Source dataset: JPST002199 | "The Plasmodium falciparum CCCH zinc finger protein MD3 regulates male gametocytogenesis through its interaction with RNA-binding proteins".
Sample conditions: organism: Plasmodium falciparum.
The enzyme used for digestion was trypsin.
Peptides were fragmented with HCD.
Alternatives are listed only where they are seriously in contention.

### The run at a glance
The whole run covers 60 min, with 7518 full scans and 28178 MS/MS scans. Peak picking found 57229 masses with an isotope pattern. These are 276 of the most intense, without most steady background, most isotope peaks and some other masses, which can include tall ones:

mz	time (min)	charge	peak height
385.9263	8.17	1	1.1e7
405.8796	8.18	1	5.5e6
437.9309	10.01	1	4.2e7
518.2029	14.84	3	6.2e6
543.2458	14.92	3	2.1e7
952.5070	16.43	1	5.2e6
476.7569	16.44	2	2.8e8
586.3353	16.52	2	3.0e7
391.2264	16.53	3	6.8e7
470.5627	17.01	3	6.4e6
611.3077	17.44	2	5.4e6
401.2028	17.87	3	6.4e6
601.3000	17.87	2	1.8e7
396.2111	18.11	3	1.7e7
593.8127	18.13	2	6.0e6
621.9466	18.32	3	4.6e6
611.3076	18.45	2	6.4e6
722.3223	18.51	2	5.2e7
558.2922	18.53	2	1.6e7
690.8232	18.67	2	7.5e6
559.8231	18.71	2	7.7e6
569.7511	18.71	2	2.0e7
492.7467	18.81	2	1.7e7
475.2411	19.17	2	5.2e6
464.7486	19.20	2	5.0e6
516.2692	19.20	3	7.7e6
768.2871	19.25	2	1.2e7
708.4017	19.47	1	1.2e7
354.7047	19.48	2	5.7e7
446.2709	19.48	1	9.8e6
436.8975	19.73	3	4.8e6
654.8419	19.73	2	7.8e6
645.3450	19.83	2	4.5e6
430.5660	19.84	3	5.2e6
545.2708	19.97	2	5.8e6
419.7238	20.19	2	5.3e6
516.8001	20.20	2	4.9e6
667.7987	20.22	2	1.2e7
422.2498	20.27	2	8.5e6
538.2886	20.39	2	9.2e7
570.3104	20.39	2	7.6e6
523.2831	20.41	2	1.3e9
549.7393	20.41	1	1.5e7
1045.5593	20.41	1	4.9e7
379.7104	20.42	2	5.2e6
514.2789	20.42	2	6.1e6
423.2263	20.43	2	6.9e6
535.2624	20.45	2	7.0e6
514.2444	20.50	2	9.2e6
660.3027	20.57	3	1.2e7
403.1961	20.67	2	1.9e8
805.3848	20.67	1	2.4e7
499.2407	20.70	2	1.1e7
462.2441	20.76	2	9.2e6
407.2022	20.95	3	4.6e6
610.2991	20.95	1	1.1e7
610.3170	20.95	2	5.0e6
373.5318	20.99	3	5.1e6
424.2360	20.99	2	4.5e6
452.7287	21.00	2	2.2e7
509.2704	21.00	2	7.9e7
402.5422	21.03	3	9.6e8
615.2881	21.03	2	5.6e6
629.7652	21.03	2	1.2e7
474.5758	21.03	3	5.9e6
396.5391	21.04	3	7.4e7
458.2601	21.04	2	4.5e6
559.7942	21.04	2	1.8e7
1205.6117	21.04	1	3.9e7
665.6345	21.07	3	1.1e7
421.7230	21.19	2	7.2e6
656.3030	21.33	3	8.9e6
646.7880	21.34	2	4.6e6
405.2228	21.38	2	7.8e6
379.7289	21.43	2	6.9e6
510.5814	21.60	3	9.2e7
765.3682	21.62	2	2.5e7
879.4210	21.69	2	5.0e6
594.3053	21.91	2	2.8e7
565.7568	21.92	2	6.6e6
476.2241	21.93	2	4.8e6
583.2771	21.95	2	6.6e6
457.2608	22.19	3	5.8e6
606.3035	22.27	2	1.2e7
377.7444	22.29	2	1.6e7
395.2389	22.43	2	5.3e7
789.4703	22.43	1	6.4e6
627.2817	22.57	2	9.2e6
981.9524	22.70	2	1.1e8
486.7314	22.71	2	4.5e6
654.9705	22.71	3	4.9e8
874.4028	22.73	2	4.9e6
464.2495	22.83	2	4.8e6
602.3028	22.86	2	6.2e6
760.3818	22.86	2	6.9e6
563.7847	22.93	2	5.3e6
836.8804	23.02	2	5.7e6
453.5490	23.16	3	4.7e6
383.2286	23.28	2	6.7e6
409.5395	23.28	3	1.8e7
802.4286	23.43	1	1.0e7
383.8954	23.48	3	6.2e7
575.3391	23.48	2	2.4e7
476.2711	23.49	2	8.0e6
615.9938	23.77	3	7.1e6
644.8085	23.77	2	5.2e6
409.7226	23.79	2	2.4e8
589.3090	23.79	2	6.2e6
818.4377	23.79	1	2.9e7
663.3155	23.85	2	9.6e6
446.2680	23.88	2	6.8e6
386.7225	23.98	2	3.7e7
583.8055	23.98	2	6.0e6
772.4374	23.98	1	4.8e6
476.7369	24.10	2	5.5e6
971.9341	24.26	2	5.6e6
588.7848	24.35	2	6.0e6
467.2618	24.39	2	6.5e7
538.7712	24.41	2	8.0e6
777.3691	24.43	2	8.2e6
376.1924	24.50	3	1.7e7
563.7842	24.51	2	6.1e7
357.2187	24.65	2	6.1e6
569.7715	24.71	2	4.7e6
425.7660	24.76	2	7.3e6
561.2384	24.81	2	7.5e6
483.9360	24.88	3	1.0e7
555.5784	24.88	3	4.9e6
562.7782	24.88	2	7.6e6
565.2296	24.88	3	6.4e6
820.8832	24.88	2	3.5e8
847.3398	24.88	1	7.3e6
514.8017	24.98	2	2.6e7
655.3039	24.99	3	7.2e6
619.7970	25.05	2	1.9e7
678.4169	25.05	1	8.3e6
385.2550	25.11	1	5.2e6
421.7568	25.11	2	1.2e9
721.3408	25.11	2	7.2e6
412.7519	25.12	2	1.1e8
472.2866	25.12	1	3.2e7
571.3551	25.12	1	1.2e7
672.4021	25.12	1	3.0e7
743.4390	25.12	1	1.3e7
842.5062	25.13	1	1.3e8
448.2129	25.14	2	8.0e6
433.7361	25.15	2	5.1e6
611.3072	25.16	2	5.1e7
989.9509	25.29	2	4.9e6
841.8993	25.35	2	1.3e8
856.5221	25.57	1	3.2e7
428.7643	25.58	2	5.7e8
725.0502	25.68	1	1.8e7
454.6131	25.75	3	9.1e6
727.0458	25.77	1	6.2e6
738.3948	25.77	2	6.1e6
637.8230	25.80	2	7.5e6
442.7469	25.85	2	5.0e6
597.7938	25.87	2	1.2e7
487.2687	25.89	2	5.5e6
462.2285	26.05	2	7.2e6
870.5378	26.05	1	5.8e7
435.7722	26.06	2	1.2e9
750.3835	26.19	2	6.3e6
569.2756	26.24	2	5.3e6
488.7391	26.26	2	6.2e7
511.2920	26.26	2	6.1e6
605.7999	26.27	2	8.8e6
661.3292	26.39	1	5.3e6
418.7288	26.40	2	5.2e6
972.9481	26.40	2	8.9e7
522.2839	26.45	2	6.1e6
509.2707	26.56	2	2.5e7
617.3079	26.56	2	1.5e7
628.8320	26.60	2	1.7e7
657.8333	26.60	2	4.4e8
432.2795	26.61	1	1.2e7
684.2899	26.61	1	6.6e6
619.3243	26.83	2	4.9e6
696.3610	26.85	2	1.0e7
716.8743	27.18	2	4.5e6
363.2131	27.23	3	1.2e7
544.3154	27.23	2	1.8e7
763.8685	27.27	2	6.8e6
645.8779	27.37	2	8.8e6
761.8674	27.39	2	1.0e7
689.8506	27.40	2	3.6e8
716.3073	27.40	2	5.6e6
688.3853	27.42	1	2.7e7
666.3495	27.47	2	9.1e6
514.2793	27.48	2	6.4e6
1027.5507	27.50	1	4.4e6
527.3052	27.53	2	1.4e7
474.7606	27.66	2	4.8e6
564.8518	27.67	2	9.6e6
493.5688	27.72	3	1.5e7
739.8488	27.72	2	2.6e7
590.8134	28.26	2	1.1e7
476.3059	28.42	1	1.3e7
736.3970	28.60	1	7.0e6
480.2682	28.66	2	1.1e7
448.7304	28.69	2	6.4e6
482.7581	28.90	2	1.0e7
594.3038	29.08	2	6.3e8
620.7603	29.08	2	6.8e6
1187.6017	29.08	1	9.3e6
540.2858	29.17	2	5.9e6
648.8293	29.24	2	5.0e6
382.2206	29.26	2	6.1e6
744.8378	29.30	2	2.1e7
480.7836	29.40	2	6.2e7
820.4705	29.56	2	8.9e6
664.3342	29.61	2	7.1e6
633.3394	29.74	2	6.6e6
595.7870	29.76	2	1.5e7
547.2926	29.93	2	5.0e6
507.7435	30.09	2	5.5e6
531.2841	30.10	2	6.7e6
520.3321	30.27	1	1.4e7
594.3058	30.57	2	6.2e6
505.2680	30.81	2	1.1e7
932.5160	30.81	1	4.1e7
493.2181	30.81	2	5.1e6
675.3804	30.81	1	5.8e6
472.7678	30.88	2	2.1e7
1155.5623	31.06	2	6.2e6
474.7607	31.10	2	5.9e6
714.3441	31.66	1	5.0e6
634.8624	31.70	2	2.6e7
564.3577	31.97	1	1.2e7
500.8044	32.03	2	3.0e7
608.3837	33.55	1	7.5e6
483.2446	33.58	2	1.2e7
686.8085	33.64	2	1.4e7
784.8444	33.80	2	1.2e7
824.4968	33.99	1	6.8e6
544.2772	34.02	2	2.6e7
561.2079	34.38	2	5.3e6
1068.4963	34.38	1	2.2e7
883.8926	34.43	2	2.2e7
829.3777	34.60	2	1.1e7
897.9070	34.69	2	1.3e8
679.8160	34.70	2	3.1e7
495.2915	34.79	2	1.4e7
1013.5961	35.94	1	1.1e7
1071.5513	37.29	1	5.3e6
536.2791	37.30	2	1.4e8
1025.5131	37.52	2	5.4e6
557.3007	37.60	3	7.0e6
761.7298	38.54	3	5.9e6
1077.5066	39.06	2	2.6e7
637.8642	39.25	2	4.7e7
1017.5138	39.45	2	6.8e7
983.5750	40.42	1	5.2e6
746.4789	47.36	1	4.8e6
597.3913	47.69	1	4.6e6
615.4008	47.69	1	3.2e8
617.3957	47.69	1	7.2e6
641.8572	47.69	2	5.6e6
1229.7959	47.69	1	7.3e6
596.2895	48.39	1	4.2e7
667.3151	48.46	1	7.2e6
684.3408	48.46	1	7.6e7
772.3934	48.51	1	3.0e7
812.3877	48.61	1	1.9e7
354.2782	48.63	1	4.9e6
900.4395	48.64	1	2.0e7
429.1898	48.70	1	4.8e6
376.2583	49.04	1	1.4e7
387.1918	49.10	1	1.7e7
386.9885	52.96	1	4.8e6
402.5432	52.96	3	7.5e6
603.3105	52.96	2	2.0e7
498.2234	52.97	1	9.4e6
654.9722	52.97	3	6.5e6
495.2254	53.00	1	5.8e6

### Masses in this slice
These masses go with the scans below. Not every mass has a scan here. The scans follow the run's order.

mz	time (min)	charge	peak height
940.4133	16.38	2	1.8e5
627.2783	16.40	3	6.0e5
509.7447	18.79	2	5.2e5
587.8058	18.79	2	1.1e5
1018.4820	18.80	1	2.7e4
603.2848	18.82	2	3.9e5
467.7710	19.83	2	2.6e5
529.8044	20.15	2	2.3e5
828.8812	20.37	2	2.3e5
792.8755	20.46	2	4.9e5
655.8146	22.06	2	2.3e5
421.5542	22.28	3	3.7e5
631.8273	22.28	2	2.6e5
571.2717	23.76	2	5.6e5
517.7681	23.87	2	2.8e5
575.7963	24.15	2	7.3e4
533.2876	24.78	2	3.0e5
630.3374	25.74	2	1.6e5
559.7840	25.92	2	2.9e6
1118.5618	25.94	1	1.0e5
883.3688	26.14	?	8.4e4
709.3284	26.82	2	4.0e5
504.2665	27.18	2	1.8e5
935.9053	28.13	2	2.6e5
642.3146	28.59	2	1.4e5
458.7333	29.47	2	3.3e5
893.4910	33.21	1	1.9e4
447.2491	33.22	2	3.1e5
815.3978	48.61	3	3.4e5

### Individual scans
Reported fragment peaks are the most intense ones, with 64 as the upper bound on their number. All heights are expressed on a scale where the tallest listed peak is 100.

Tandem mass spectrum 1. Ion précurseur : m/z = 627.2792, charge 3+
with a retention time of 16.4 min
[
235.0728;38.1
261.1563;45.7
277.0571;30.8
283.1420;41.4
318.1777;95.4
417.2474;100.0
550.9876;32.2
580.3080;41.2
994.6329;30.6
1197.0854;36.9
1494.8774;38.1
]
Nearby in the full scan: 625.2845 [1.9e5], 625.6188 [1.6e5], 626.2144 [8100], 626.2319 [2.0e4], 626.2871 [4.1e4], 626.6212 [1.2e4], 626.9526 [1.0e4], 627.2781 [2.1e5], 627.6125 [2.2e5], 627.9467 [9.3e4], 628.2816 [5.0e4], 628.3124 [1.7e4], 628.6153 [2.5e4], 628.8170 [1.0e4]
Proposed peptide: M[Oxidation]SEIHTNNENNYVGNK (90%)
Fragment ions:
- 417.2474: y4
- 318.1777: y3
- 261.1563: y2
- 580.3080: y5
- 235.0728: b2

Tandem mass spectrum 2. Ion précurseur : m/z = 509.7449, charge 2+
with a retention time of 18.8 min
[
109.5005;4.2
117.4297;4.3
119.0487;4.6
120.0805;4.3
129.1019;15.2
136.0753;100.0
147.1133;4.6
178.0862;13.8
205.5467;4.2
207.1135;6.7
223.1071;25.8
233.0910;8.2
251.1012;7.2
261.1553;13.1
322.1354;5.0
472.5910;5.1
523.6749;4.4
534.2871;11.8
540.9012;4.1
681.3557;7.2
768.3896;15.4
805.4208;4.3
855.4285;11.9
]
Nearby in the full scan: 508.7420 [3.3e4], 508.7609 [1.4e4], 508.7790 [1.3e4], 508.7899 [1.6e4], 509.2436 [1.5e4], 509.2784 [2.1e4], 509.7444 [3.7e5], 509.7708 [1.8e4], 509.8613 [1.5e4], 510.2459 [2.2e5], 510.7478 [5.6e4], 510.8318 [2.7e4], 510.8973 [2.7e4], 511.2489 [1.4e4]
Proposed peptide: YSSFSSVNK (99%)
Fragment ions:
- 136.0753: imm Y
- 223.1071: a2
- 768.3896: y7
- 129.1019: y1-H2O
- 261.1553: y2
- 855.4285: y8
- 534.2871: y5
- 233.0910: b2-H2O
- 681.3557: y6
- 251.1012: b2
- 147.1133: y1
- 120.0805: imm F

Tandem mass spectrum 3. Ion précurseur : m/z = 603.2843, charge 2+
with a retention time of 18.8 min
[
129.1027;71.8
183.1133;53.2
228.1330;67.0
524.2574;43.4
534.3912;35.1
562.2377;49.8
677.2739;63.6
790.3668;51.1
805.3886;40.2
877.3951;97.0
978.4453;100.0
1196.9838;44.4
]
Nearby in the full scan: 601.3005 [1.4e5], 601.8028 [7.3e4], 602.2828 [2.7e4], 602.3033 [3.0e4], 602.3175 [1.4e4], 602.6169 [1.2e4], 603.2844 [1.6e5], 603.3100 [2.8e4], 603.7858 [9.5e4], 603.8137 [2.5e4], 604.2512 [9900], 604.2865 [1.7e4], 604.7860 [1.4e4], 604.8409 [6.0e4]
Proposed peptide: LNTSLDNDADK (99%)
Fragment ions:
- 978.4453: y9
- 877.3951: y8
- 129.1027: y1-H2O
- 228.1330: b2
- 677.2739: y6
- 790.3668: y7
- 562.2377: y5

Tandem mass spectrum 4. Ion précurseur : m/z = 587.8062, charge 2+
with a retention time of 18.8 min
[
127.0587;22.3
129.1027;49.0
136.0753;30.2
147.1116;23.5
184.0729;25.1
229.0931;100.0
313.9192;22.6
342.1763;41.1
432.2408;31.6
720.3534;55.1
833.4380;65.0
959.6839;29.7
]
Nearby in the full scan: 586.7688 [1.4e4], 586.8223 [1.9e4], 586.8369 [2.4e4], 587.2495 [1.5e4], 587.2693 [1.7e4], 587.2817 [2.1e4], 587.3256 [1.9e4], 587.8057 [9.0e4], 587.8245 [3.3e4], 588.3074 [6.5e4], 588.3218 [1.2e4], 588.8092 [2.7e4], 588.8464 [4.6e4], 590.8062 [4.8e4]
Proposed peptide: NNIISSNPSTK (99%)
Fragment ions:
- 229.0931: b2
- 833.4380: y8
- 720.3534: y7
- 129.1027: y1-H2O
- 342.1763: b3
- 432.2408: y4
- 147.1116: y1

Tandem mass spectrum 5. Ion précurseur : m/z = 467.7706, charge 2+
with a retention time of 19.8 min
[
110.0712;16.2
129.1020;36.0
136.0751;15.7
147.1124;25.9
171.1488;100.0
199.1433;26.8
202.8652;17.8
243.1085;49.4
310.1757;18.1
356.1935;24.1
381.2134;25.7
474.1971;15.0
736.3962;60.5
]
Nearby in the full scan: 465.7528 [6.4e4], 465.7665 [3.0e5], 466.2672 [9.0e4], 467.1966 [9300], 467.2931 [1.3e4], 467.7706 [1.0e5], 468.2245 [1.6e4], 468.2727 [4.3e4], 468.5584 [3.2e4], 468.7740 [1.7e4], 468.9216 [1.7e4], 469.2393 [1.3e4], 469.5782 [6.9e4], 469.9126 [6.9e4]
Proposed peptide: VVNQIAYK (98%)
Fragment ions:
- 171.1488: a2
- 736.3962: y6
- 243.1085: int. NQ
- 129.1020: y1-H2O
- 199.1433: b2
- 147.1124: y1
- 381.2134: y3
- 356.1935: int. NQI
- 310.1757: y2
- 136.0751: imm Y

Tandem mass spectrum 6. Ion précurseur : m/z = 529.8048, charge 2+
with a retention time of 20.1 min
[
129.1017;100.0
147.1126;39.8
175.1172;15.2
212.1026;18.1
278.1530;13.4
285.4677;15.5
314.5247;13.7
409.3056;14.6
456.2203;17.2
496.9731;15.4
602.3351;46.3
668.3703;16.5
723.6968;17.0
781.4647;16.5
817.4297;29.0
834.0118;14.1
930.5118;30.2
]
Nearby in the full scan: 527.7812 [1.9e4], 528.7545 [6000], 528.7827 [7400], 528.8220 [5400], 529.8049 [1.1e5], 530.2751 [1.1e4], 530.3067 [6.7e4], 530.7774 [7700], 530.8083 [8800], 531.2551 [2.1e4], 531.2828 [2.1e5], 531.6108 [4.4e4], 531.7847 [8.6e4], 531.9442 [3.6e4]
Proposed peptide: KLTNPNIMK (99%)
Fragment ions:
- 129.1017: y1-H2O
- 602.3351: y5
- 147.1126: y1
- 930.5118: y8
- 817.4297: y7
- 212.1026: int. NP
- 668.3703: b6
- 781.4647: b7
- 278.1530: y2

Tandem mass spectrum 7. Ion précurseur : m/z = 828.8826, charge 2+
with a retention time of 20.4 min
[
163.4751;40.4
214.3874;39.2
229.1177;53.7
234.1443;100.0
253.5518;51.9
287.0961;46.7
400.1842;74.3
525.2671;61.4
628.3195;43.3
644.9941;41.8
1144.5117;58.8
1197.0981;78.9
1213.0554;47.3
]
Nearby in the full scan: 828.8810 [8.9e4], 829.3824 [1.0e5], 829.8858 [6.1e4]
Proposed peptide: LDGNINNNNYYQSK (90%)
Fragment ions:
- 234.1443: y2
- 400.1842: b4
- 525.2671: y4
- 1144.5117: y9
- 229.1177: b2

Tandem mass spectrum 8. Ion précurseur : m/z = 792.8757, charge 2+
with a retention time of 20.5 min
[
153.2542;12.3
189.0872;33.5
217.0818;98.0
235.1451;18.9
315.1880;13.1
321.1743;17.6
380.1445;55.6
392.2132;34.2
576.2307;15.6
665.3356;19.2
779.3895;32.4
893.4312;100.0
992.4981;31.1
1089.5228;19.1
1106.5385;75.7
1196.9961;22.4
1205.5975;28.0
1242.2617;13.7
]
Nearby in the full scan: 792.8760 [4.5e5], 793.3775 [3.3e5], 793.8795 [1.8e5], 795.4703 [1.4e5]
Proposed peptide: SEYVNVNNSSVASSK (99%)
Fragment ions:
- 893.4312: y9
- 217.0818: b2
- 1106.5385: y11
- 380.1445: b3
- 392.2132: y4
- 189.0872: a2
- 779.3895: y8
- 992.4981: y10
- 1205.5975: y12
- 665.3356: y7
- 1089.5228: y11-NH3
- 321.1743: y3
- 576.2307: b5-NH3

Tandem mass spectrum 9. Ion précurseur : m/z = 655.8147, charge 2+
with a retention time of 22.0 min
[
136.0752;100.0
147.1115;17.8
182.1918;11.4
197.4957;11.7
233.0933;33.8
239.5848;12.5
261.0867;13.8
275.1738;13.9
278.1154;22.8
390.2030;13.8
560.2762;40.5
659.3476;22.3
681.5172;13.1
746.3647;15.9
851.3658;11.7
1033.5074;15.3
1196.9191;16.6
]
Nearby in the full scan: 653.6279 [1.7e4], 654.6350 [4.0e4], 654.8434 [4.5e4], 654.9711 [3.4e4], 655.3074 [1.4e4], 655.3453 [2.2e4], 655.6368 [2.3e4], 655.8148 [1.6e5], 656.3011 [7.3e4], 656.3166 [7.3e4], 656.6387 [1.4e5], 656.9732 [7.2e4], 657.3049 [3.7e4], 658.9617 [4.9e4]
Proposed peptide: YNSSINLEDQK (99%)
Fragment ions:
- 136.0752: imm Y
- 278.1154: b2
- 147.1115: y1
- 746.3647: y6
- 1033.5074: y9
- 275.1738: y2
- 390.2030: y3
- 261.0867: b2-NH3

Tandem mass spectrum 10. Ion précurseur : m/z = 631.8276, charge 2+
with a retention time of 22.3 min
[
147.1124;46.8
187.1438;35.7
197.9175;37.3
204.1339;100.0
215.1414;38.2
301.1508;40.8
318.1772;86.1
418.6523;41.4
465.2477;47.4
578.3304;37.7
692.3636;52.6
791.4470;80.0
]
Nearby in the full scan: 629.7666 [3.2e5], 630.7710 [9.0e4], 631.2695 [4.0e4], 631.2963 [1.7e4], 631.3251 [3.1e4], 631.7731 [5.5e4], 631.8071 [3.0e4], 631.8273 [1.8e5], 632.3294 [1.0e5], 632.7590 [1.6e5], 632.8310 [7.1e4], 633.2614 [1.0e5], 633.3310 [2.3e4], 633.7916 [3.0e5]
Proposed peptide: NNDKVNIFNGK (99%)
Fragment ions:
- 204.1339: y2
- 318.1772: y3
- 791.4470: y7
- 692.3636: y6
- 465.2477: y4
- 147.1124: y1
- 301.1508: y3-NH3
- 578.3304: y5

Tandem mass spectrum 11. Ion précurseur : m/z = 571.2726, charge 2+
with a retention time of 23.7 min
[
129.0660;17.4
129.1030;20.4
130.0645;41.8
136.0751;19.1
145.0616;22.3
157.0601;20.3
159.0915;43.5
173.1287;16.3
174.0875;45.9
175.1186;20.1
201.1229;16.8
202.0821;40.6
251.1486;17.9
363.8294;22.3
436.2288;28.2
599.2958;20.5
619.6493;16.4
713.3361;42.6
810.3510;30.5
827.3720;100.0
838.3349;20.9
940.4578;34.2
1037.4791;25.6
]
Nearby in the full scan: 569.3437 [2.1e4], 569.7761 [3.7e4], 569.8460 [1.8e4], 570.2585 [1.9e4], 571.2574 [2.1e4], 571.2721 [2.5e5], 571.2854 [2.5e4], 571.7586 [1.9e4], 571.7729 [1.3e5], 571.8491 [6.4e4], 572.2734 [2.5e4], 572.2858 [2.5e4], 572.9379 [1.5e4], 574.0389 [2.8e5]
Proposed peptide: NSLNNYNFR (99%)
Fragment ions:
- 827.3720: y6
- 174.0875: a2
- 713.3361: y5
- 202.0821: b2
- 940.4578: y7
- 810.3510: y6-NH3
- 436.2288: y3
- 599.2958: y4
- 175.1186: y1
- 136.0751: imm Y
- 201.1229: int. SL
- 173.1287: int. SL-CO

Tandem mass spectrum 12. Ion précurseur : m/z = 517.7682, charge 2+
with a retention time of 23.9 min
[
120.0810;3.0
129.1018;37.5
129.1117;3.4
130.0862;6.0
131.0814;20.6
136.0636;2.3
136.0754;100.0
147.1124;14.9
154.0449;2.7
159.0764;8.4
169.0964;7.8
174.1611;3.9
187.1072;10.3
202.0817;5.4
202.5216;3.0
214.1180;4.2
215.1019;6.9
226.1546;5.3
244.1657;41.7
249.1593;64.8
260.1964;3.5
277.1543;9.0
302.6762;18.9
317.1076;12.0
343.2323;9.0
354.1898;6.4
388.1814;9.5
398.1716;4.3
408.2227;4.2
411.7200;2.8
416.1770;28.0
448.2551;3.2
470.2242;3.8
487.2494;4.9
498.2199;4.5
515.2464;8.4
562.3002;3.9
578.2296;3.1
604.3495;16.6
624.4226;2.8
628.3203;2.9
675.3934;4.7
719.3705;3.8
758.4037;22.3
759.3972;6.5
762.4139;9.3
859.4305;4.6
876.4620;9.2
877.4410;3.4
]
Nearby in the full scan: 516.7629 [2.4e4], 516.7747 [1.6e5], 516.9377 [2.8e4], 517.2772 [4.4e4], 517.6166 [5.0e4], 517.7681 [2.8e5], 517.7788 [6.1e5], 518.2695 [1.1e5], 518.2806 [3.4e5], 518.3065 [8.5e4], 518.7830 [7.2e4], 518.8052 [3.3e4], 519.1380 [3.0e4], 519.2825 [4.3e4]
Proposed peptide: SANSINGMIK (99%)
Fragment ions:
- 129.1018: y1-H2O
- 131.0814: a2
- 147.1124: y1
- 762.4139: y7
- 876.4620: y8
- 159.0764: b2
- 130.0862: y1-NH3
- 675.3934: y6
- 859.4305: y8-NH3
- 562.3002: y5
- 260.1964: y2
- 448.2551: y4

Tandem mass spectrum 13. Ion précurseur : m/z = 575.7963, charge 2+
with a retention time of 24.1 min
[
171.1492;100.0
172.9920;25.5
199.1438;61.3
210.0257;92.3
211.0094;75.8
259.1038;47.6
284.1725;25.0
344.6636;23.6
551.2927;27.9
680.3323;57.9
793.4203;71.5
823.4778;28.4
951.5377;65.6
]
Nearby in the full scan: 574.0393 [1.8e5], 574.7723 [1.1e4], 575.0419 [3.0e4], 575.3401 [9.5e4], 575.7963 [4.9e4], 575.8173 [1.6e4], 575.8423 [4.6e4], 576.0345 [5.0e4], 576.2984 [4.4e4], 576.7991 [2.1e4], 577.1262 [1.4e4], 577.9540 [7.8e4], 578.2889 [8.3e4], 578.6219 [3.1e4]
Proposed peptide: SGNVIEVYNR (90%)
Fragment ions:
- 793.4203: y6
- 680.3323: y5
- 259.1038: b3
- 551.2927: y4

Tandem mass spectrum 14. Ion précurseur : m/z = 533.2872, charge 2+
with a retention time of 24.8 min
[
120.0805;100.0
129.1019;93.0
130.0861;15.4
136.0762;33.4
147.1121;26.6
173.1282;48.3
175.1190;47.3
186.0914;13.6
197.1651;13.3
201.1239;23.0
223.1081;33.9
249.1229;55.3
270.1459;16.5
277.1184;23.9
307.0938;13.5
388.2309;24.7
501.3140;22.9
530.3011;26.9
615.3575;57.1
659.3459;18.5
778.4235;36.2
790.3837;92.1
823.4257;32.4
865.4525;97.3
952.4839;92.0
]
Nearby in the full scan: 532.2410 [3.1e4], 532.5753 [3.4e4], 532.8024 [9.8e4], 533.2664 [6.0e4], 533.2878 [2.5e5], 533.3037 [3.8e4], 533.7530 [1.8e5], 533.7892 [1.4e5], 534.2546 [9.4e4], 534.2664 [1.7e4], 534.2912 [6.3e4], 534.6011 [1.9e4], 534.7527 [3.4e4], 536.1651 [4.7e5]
Proposed peptide: LSSYNINVR (99%)
Fragment ions:
- 865.4525: y7
- 952.4839: y8
- 615.3575: y5
- 173.1282: a2
- 175.1190: y1
- 778.4235: y6
- 136.0762: imm Y
- 388.2309: y3
- 201.1239: b2
- 501.3140: y4
- 270.1459: b3-H2O

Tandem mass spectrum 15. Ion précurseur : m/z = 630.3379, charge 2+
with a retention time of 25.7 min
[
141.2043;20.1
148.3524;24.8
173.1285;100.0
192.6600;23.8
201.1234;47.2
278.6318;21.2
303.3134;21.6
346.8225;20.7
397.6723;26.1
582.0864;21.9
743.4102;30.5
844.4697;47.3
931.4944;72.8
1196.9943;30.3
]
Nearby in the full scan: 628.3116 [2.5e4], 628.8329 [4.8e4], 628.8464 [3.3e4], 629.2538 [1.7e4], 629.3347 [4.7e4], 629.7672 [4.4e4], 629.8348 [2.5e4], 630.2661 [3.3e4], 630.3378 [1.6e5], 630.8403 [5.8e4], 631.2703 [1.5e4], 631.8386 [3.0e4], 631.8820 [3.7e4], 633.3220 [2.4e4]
Proposed peptide: SLQSTINLNNR (90%)
Fragment ions:
- 173.1285: a2
- 931.4944: y8
- 844.4697: y7
- 201.1234: b2
- 743.4102: y6

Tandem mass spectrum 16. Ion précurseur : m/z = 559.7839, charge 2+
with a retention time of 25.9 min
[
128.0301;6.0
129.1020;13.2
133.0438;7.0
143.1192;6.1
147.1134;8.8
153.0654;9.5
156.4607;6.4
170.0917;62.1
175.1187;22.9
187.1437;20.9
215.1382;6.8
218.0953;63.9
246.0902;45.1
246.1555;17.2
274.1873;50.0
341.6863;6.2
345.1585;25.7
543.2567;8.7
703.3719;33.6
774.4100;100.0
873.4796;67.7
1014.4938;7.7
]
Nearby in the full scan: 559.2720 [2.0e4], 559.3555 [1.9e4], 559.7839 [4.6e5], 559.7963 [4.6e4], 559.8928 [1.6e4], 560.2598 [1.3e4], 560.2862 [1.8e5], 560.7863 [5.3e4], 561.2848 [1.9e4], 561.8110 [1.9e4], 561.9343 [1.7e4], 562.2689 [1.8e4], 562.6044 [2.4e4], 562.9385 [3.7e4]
Proposed peptide: NMVASINDVR (99%)
Fragment ions:
- 774.4100: y7
- 873.4796: y8
- 218.0953: a2
- 274.1873: y2
- 246.0902: b2
- 703.3719: y6
- 345.1585: b3
- 175.1187: y1

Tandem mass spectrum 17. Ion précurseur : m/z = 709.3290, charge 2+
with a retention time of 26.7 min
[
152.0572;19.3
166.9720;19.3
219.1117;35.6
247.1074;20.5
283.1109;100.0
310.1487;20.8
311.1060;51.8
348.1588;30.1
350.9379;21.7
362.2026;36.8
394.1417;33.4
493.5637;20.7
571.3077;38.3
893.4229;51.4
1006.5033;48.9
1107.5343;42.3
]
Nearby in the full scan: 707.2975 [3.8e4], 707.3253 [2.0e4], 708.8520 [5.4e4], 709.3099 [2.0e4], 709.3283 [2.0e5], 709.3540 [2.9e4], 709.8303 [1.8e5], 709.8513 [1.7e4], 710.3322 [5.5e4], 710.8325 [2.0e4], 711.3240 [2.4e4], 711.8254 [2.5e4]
Proposed peptide: M[Oxidation]YTIDTSDLTNK (90%)
Fragment ions:
- 283.1109: a2
- 311.1060: b2
- 893.4229: y8
- 1006.5033: y9
- 362.2026: y3
- 394.1417: b3-H2O
- 247.1074: b2-CH4SO

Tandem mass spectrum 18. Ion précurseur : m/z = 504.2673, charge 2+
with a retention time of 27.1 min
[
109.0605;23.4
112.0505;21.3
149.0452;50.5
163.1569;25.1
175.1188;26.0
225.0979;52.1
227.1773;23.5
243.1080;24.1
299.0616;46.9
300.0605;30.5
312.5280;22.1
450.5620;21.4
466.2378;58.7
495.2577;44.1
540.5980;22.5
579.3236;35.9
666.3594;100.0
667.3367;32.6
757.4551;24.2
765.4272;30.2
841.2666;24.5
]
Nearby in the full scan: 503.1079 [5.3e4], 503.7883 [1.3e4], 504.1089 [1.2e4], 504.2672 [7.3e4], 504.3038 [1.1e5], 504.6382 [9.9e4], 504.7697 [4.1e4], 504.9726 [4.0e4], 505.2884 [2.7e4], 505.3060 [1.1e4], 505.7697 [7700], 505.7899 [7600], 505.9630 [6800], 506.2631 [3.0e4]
Proposed peptide: QNVSIFGSR (99%)
Fragment ions:
- 666.3594: y6
- 466.2378: y4
- 225.0979: b2-H2O
- 495.2577: p-H2O++
- 579.3236: y5
- 765.4272: y7
- 175.1188: y1
- 243.1080: b2

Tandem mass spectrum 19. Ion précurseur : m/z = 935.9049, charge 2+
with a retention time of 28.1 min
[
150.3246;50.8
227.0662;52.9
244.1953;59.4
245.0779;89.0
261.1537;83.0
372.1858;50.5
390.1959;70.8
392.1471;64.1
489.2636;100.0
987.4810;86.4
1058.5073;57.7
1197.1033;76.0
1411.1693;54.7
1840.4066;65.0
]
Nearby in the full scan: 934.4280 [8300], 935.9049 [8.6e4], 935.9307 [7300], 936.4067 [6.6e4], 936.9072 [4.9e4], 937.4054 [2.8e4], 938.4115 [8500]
Proposed peptide: EDFFNC[Carbamidomethyl]AGNNNVVENK (90%)
Fragment ions:
- 489.2636: y4
- 245.0779: b2
- 987.4810: y9
- 261.1537: y2
- 390.1959: y3
- 392.1471: b3
- 1058.5073: y10
- 227.0662: b2-H2O
- 372.1858: y3-H2O

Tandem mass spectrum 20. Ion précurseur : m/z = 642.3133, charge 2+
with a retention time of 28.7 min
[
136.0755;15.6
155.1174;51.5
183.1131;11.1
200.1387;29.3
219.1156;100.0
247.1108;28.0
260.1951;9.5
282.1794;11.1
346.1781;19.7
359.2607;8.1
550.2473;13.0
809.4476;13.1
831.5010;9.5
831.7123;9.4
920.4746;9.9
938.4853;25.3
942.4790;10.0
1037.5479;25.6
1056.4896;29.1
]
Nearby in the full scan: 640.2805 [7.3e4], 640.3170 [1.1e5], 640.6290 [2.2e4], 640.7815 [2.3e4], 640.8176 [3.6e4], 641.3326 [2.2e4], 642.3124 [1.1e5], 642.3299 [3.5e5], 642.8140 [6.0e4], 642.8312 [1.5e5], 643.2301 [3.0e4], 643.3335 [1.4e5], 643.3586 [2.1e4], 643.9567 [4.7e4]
Proposed peptide: unknown

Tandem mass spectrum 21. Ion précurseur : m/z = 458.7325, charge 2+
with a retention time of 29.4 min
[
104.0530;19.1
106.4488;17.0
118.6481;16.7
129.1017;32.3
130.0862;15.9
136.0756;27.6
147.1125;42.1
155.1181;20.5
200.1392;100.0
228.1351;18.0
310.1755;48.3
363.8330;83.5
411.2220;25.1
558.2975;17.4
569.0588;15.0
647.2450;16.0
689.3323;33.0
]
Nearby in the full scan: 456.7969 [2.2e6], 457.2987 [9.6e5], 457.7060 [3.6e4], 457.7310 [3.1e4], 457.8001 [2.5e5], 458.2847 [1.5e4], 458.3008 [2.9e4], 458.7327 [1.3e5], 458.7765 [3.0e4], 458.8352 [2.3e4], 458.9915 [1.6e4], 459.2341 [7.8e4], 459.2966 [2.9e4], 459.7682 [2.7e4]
Proposed peptide: NIMFTYK (99%)
Fragment ions:
- 200.1392: a2
- 310.1755: y2
- 147.1125: y1
- 689.3323: y5
- 129.1017: y1-H2O
- 136.0756: imm Y
- 411.2220: y3
- 104.0530: imm M
- 228.1351: b2
- 558.2975: y4
- 130.0862: y1-NH3

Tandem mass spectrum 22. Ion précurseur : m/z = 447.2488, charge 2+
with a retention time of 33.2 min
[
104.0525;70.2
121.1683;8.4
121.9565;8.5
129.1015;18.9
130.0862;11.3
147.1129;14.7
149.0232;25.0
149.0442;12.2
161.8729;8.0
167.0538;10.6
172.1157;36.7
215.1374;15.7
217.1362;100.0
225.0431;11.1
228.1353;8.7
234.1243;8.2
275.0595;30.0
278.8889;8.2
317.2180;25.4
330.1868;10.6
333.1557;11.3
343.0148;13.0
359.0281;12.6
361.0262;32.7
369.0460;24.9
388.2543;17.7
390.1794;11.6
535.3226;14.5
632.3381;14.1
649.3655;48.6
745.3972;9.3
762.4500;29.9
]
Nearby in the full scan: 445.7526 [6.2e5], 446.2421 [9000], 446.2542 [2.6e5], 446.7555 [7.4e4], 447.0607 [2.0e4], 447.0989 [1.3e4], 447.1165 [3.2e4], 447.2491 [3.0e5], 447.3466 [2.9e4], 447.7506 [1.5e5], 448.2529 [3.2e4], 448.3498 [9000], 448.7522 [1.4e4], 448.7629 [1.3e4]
Proposed peptide: MLNFAGIK (99%)
Fragment ions:
- 217.1362: a2
- 104.0525: imm M
- 649.3655: y6
- 762.4500: y7
- 317.2180: y3
- 129.1015: y1-H2O
- 388.2543: y4
- 147.1129: y1
- 535.3226: y5
- 632.3381: y6-NH3
- 390.1794: int. NFAG
- 333.1557: int. NFA
- 130.0862: y1-NH3
- 228.1353: int. LN

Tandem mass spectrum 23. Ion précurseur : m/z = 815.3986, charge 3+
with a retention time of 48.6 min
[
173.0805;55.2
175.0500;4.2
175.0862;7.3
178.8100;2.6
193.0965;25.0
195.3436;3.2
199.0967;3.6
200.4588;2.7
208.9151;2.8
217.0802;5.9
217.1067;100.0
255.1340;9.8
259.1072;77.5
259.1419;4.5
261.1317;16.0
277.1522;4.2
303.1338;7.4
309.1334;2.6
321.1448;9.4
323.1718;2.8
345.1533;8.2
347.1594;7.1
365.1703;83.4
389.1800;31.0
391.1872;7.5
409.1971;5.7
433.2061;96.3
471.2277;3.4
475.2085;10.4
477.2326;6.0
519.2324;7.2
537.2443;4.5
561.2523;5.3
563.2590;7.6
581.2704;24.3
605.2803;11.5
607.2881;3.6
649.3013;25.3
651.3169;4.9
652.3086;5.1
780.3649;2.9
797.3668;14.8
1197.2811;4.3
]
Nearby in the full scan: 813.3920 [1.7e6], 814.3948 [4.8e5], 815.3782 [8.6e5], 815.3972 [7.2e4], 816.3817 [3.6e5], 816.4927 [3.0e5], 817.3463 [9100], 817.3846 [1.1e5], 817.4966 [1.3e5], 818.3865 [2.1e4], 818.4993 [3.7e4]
Proposed peptide: unknown

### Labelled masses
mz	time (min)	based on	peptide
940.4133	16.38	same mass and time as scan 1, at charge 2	M[Oxidation]SEIHTNNENNYVGNK
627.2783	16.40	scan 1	M[Oxidation]SEIHTNNENNYVGNK
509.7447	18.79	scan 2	YSSFSSVNK
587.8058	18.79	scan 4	NNIISSNPSTK
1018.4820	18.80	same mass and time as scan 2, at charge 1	YSSFSSVNK
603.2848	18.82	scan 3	LNTSLDNDADK
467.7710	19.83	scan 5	VVNQIAYK
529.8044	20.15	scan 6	KLTNPNIMK
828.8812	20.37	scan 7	LDGNINNNNYYQSK
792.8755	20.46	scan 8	SEYVNVNNSSVASSK
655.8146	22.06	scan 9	YNSSINLEDQK
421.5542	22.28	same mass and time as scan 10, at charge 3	NNDKVNIFNGK
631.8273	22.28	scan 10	NNDKVNIFNGK
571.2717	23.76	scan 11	NSLNNYNFR
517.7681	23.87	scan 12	SANSINGMIK
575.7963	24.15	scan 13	SGNVIEVYNR
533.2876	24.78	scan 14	LSSYNINVR
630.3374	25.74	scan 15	SLQSTINLNNR
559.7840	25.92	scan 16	NMVASINDVR
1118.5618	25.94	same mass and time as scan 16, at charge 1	NMVASINDVR
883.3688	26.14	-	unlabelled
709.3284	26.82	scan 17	M[Oxidation]YTIDTSDLTNK
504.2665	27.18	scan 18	QNVSIFGSR
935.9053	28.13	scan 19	EDFFNC[Carbamidomethyl]AGNNNVVENK
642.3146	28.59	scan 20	unlabelled
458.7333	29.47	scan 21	NIMFTYK
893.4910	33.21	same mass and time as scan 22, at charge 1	MLNFAGIK
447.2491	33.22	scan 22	MLNFAGIK
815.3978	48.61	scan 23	unlabelled